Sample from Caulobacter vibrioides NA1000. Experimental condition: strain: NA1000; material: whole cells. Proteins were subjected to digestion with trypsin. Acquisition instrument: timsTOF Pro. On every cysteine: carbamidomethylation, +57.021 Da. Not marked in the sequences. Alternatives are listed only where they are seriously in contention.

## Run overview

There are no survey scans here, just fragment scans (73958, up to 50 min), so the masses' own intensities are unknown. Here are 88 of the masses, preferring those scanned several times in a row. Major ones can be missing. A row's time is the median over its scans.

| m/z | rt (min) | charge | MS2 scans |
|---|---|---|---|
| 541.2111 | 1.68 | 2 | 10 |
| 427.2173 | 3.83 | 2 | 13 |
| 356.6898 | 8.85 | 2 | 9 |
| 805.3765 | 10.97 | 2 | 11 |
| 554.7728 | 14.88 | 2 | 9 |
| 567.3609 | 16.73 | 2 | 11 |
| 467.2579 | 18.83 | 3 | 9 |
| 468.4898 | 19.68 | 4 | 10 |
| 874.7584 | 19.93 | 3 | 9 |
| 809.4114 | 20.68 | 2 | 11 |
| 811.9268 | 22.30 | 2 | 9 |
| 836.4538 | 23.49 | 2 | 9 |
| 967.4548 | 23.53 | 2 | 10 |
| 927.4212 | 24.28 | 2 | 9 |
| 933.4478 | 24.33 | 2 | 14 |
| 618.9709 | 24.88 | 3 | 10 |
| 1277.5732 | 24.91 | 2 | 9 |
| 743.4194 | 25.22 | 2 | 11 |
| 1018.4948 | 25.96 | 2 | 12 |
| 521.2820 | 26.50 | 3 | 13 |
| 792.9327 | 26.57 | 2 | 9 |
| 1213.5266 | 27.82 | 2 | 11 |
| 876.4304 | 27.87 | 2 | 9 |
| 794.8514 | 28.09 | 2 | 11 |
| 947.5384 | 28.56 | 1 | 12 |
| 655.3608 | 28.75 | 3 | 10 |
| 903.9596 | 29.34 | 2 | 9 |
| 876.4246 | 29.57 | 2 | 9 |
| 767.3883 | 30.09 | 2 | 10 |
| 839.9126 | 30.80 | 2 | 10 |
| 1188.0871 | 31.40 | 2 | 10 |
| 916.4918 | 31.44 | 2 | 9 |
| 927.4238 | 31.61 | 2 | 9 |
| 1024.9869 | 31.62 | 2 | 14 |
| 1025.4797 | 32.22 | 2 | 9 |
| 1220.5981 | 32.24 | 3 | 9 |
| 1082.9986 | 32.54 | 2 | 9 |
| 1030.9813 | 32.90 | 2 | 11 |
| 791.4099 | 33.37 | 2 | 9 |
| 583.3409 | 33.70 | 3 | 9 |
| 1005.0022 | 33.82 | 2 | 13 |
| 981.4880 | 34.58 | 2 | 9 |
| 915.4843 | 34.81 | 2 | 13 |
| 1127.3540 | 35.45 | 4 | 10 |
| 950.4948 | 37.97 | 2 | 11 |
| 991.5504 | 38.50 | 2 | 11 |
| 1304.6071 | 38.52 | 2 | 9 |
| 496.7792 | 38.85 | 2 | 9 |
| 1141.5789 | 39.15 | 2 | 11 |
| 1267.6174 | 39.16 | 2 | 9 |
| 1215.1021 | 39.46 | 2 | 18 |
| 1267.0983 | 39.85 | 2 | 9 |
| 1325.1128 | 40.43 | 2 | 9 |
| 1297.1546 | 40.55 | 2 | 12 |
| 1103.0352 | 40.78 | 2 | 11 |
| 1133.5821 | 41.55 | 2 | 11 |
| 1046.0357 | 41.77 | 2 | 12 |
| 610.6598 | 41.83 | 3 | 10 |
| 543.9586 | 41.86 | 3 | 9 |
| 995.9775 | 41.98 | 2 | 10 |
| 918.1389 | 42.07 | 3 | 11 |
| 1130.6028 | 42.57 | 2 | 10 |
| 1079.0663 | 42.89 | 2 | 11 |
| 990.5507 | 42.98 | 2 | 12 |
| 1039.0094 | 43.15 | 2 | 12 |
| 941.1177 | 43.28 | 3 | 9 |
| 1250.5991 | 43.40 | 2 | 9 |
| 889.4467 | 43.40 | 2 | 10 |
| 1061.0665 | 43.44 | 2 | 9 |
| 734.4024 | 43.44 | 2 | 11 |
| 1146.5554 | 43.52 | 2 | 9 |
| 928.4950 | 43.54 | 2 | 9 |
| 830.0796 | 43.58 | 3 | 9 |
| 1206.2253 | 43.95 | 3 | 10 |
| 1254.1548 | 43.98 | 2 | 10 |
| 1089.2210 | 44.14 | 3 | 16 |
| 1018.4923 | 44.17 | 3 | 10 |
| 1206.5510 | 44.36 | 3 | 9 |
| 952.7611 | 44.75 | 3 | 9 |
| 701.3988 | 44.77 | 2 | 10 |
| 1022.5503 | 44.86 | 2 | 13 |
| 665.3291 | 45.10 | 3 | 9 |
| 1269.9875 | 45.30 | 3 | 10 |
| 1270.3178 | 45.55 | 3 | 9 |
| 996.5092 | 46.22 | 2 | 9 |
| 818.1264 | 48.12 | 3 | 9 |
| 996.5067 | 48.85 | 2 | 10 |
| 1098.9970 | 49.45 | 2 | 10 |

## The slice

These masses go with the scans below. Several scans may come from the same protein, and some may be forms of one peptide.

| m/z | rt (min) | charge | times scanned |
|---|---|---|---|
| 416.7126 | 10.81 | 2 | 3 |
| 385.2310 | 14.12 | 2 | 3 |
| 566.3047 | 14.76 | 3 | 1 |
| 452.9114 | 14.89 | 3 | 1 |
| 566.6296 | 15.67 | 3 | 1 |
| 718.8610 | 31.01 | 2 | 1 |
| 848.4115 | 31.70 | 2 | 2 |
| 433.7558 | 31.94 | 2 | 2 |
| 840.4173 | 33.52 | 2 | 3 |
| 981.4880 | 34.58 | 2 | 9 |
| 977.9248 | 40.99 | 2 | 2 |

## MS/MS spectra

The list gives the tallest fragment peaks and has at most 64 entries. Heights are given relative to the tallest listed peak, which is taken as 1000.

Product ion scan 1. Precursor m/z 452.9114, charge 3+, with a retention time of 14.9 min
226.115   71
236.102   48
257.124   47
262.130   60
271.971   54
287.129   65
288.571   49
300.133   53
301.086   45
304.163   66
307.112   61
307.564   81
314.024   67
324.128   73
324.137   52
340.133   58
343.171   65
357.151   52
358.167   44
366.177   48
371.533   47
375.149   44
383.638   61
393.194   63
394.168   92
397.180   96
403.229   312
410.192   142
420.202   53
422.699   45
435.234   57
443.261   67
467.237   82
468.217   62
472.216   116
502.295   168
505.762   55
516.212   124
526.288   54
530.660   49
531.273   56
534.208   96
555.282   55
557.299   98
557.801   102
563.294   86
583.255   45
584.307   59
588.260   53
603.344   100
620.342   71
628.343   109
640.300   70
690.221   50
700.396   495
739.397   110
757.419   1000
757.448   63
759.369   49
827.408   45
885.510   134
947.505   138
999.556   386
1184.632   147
First choice: TAANNKGPTVVER (almost certain, 99%)
Fragment annotation:
- y7, 757.419
- y6, 700.396
- y9, 999.556
- y3, 403.229
- y4, 502.295
- y11, 1184.632
- y8, 885.510
- b5, 472.216
- y7-18, 739.397
- y12^2, 628.343
- y10^2 isotope, 557.801
- y5, 603.344
- y10^2, 557.299
- b3-18, 226.115
- b7-17, 640.300
- y8^2, 443.261
- y2, 304.163
- y11-17^2, 584.307
- int PTVVE, 526.288
- int AAN, 257.124
- b4, 358.167

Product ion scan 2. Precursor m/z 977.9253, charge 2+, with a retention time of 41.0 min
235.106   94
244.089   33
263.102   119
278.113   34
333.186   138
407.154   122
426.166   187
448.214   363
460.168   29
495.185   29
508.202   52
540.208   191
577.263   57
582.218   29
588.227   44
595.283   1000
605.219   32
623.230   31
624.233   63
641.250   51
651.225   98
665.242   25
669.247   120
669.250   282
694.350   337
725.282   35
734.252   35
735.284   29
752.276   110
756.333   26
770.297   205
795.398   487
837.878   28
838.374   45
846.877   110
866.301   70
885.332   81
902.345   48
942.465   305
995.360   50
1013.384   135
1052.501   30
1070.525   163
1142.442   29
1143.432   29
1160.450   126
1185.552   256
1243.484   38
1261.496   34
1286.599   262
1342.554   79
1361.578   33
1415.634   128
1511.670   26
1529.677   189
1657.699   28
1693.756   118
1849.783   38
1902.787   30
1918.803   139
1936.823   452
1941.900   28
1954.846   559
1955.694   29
First choice: DFYNETDQFTVFDSAR (almost certain, 99%)
Fragment annotation:
- y5, 595.283
- p, 1954.846
- y7, 795.398
- y4, 448.214
- y6, 694.350
- y8, 942.465
- b5, 669.250
- y11, 1286.599
- y10, 1185.552
- b6, 770.297
- b4, 540.208
- y13, 1529.677
- b3, 426.166
- y9, 1070.525
- y3, 333.186
- b8, 1013.384
- y12, 1415.634
- b9, 1160.450
- int YNE, 407.154
- b2, 263.102
- y14^2, 846.877
- a2, 235.106
- b7, 885.332
- b11-18, 1342.554
- int YNET, 508.202
- a5, 641.250
- y14-18^2 isotope, 838.374
- b10-18, 1243.484
- int YN, 278.113
- b10, 1261.496
- int NETD, 460.168
- b9-17, 1143.432
- b9-18, 1142.442
- y14-18^2, 837.878
- y13-18^2, 756.333
- y13-18, 1511.670

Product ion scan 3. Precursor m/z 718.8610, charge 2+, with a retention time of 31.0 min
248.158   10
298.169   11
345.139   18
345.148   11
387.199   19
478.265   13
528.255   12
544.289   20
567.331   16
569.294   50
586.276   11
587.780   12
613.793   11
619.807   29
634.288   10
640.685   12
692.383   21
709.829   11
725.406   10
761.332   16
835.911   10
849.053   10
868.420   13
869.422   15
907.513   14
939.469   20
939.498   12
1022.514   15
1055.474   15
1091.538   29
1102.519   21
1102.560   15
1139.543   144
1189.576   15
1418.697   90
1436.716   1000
First choice: EARPLWDAYSTK (highly likely, 90%)
Fragment annotation:
- p, 1436.716
- y5, 569.294
- b9, 1102.519
- b8, 939.469
- b5, 567.331
- b10, 1189.576
- b7, 868.420
- b10-18^2, 586.276
- y2, 248.158

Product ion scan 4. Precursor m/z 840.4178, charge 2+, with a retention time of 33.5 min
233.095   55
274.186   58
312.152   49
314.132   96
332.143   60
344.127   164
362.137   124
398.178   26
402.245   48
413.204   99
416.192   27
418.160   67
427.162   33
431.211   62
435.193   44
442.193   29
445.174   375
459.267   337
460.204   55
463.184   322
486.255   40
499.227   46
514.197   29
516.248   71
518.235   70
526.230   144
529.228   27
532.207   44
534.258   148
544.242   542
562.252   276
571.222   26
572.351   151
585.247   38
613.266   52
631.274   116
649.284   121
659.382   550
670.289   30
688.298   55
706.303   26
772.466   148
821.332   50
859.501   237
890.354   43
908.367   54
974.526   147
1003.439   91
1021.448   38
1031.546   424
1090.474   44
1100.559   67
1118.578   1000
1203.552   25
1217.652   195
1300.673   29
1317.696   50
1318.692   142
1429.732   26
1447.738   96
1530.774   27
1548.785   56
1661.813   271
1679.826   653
First choice: MTETVSGDSISLGQVR (almost certain, 99%)
Fragment annotation:
- y11, 1118.578
- p, 1679.826
- y6, 659.382
- b5-18, 544.242
- y10, 1031.546
- b4-18, 445.174
- y4, 459.267
- b4, 463.184
- b5, 562.252
- y8, 859.501
- y12, 1217.652
- b3-18, 344.127
- y5, 572.351
- a5, 534.258
- y7, 772.466
- y9, 974.526
- y13, 1318.692
- b3, 362.137
- b6, 649.284
- b6-18, 631.274
- int TET-18, 314.132
- y14, 1447.738
- b10-18, 1003.439
- y11-18, 1100.559
- int TETV, 431.211
- int TET, 332.143
- y2, 274.186
- y15, 1548.785
- b7-18, 688.298
- b2, 233.095
- b9, 908.367
- b8, 821.332
- y3, 402.245
- b11-18, 1090.474
- a4, 435.193
- b9-18, 890.354
- b10, 1021.448
- y13-18, 1300.673
- y15-18, 1530.774
- b7, 706.303
- y14-18, 1429.732
- b12-18, 1203.552

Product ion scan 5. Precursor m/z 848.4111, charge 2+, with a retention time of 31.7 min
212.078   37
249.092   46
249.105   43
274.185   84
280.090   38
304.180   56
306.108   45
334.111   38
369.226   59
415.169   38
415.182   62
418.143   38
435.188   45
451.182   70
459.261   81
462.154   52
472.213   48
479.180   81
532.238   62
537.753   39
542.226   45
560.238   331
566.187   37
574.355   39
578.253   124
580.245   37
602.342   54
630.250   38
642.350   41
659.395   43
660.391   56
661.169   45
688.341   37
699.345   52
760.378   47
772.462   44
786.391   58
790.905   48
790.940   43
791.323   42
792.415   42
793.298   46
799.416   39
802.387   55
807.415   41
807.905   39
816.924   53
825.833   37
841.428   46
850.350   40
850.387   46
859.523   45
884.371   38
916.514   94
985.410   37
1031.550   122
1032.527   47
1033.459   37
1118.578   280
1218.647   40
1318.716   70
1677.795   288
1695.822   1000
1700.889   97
Compared with scan 4, the neutral mass is about 15.99 Da heavier. Shared peaks include scan 4's y2, y4, y6, y7, y10, y11 and y13. Moved by the same mass: scan 4's b4 to 479.180, b5 to 578.253.
First choice: M(ox)TETVSGDSISLGQVR (almost certain, 99%)
Fragment annotation:
- p, 1695.822
- b5-18, 560.238
- y11, 1118.578
- b5, 578.253
- y10, 1031.550
- y2, 274.185
- b4, 479.180
- y4, 459.261
- a4, 451.182
- y13, 1318.716
- b4-64, 415.182
- b2, 249.092
- y7, 772.462
- y6, 659.395
- y6-17, 642.350

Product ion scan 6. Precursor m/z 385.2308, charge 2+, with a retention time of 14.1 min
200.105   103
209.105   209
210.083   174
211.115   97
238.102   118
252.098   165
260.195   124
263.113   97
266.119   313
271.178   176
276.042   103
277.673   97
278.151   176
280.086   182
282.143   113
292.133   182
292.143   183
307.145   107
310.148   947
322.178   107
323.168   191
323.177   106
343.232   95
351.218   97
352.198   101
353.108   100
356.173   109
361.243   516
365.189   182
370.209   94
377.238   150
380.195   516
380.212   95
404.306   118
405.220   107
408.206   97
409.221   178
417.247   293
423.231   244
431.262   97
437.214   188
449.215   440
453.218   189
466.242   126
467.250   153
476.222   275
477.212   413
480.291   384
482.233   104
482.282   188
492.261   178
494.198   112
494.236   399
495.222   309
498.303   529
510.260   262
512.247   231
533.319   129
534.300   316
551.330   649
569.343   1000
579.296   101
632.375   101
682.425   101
First choice: SIAHTLK (almost certain, 99%)
Fragment annotation:
- y5, 569.343
- int AHT, 310.148
- y5-18, 551.330
- y4, 498.303
- y3, 361.243
- y4-18, 480.291
- b5, 510.260
- int IAHT, 423.231
- b4, 409.221
- b5-18, 492.261
- y2, 260.195
- int HTL, 352.198
- y6, 682.425
- y3-18, 343.232

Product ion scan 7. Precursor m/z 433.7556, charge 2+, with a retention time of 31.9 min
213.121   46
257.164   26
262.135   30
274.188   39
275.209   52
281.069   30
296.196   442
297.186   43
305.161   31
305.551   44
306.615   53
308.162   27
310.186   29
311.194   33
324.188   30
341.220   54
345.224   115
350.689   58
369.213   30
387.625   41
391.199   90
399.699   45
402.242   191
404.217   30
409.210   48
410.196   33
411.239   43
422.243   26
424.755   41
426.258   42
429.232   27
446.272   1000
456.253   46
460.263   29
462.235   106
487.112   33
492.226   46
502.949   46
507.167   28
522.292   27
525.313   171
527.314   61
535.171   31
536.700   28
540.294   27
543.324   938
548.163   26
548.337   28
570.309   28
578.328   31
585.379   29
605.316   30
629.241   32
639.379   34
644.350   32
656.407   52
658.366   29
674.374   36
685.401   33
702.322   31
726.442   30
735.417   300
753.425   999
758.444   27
First choice: ID(-h2o)LPTAVR (highly likely, 90%)
Fragment annotation:
- y4, 446.272
- y7, 753.425
- y5, 543.324
- a3, 296.196
- y7-18, 735.417
- y5-18, 525.313
- y3, 345.224
- y6, 656.407
- int D(-h2o)LPT, 409.210
- p-18^2, 424.755
- y2, 274.188
- y6-17, 639.379
- b3, 324.188
- int PTAV, 369.213
- int D(-h2o)LP, 308.162
- b5, 522.292
- y2-17, 257.164

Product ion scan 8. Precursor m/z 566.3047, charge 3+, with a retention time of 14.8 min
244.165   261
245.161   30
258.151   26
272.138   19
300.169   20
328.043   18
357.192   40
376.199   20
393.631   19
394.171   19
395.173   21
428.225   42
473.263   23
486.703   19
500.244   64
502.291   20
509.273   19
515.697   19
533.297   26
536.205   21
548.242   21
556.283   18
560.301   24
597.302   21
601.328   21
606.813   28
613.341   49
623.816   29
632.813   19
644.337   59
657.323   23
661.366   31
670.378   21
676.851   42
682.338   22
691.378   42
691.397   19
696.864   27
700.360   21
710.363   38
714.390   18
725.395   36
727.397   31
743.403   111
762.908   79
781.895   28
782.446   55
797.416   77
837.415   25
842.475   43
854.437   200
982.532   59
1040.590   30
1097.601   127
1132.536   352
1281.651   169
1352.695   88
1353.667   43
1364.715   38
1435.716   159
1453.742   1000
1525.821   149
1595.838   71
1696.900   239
Relative to scan 1, this peptide measures about 340.18 Da heavier. Moved by the same mass: scan 1's y2 to 644.337 (y5 here), y3 to 743.403 (y6 here), y4 to 842.475 (y7 here), y6 to 1040.590 (y9 here), y7 to 1097.601 (y10 here).
First choice: TAANNKGPTVVERDPK (almost certain, 99%)
Fragment annotation:
- b14, 1453.742
- y2, 244.165
- p, 1696.900
- b14-18, 1435.716
- y10, 1097.601
- y6, 743.403
- y14^2, 762.908
- y15, 1595.838
- int VERD, 500.244
- y5, 644.337
- y11^2, 613.341
- y7, 842.475
- b9^2, 428.225
- y6-18, 725.395
- y12-18^2, 661.366
- y13^2, 727.397
- y9, 1040.590
- y4^2, 258.151
- b9-18, 837.415
- p-18^3, 560.301
- b7, 657.323
- y12^2, 670.378
- int NKG, 300.169
- int RD, 272.138

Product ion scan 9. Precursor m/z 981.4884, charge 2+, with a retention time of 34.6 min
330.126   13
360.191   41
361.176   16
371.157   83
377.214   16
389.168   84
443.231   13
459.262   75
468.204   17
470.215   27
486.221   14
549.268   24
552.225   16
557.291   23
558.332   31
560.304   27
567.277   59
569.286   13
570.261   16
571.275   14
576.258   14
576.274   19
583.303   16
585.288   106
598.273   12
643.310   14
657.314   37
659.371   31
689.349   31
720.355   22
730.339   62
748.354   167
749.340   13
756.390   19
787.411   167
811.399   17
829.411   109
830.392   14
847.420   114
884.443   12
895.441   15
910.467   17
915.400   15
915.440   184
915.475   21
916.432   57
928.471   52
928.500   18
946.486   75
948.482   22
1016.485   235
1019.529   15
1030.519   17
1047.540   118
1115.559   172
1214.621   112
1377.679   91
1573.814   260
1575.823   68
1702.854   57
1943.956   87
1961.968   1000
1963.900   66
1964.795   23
First choice: TASEPVYVVTPEEAAAAEK (almost certain, 99%)
Fragment annotation:
- p, 1961.968
- y15, 1573.814
- y10, 1016.485
- y9, 915.440
- y11, 1115.559
- b7, 748.354
- y15^2, 787.411
- b10, 1047.540
- b8, 847.420
- y12, 1214.621
- b8-18, 829.411
- b6, 585.288
- y13, 1377.679
- b4, 389.168
- b4-18, 371.157
- int PVYV, 459.262
- b9, 946.486
- b7-18, 730.339
- b6-18, 567.277
- y16, 1702.854
- b9-18, 928.471
- int PVY, 360.191
- int PVYVV, 558.332
- y7, 689.349
- y6, 560.304
- a6, 557.291
- a7, 720.355
- b5-18, 468.204
- y17^2, 895.441
- b5, 486.221

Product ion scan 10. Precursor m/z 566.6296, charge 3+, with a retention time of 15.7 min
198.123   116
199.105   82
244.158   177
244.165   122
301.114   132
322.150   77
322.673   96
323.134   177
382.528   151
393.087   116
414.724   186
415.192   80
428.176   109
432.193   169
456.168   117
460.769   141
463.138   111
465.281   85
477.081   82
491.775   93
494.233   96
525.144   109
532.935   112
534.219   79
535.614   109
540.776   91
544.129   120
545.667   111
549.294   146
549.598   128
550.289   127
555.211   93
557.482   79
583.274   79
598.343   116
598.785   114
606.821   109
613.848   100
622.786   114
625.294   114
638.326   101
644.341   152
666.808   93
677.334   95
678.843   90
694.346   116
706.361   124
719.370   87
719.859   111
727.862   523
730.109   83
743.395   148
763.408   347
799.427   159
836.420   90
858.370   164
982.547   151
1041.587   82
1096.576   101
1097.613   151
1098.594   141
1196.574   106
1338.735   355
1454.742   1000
First choice: TAANN(deam)KGPTVVERDPK (less likely, 15%); else TAAN(deam)NKGPTVVERDPK (less likely, 15%)
Fragment annotation, assuming the first:
- b14, 1454.742
- b14^2, 727.862
- y14^2, 763.408
- y5, 644.341
- y10, 1097.613
- y6, 743.395
- y10^2, 549.294
- int ANN(deam), 301.114
- y2, 244.165
- b5-17, 456.168
- y5^2, 322.673
- y13-17^2, 719.370
- int NN(deam)KG, 415.192
- b6-18, 583.274

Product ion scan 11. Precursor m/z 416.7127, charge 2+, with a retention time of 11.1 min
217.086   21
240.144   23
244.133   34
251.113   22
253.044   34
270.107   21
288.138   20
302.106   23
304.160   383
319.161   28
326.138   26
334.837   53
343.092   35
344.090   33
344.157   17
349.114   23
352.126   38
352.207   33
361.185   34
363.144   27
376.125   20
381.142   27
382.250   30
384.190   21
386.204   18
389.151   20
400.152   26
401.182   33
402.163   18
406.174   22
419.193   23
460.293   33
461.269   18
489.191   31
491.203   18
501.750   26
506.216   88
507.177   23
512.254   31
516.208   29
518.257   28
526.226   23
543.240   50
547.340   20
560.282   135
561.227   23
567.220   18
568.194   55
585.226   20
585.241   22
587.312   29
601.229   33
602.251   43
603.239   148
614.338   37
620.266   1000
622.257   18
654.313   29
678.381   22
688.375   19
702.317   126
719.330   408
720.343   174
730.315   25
First choice: IVNSDER (almost certain, 99%)
Fragment annotation:
- y5, 620.266
- y6, 719.330
- y2, 304.160
- y5-17, 603.239
- y6-17, 702.317
- y4, 506.216
- y5-18, 602.251
- y3-18, 401.182
- y4-17, 489.191
- y3, 419.193
- y3-17, 402.163

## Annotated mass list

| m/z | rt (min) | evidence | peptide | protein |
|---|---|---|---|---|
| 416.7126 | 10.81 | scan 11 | IVNSDER | Membrane alanine aminopeptidase (A0A0H3C5Y0) |
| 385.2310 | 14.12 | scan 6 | SIAHTLK | Membrane alanine aminopeptidase (A0A0H3C5Y0) |
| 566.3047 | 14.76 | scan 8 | TAANNKGPTVVERDPK | Membrane alanine aminopeptidase (A0A0H3C5Y0) |
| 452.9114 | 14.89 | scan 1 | TAANNKGPTVVER | Membrane alanine aminopeptidase (A0A0H3C5Y0) |
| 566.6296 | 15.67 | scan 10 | TAANN(deam)KGPTVVERDPK (only a guess) | Membrane alanine aminopeptidase (A0A0H3C5Y0), if the peptide is right |
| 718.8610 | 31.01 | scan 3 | EARPLWDAYSTK | Membrane alanine aminopeptidase (A0A0H3C5Y0) |
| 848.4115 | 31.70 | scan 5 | M(ox)TETVSGDSISLGQVR | Membrane alanine aminopeptidase (A0A0H3C5Y0) |
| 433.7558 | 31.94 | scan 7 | ID(-h2o)LPTAVR | Membrane alanine aminopeptidase (A0A0H3C5Y0) |
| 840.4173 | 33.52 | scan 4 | MTETVSGDSISLGQVR | Membrane alanine aminopeptidase (A0A0H3C5Y0) |
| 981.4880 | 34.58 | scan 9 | TASEPVYVVTPEEAAAAEK | Membrane alanine aminopeptidase (A0A0H3C5Y0) |
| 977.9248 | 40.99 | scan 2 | DFYNETDQFTVFDSAR | Membrane alanine aminopeptidase (A0A0H3C5Y0) |

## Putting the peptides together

- Scans 1, 2, 3, 4, 5, 6, 7, 8, 9 and 11: 9 peptides of Membrane alanine aminopeptidase (CCNA_01202, A0A0H3C5Y0). These scans cover residues 121-136, 172-179, 295-313, 368-386, 457-463, 628-643 and 646-661 of its 807 residues. Scan 10 may belong here too.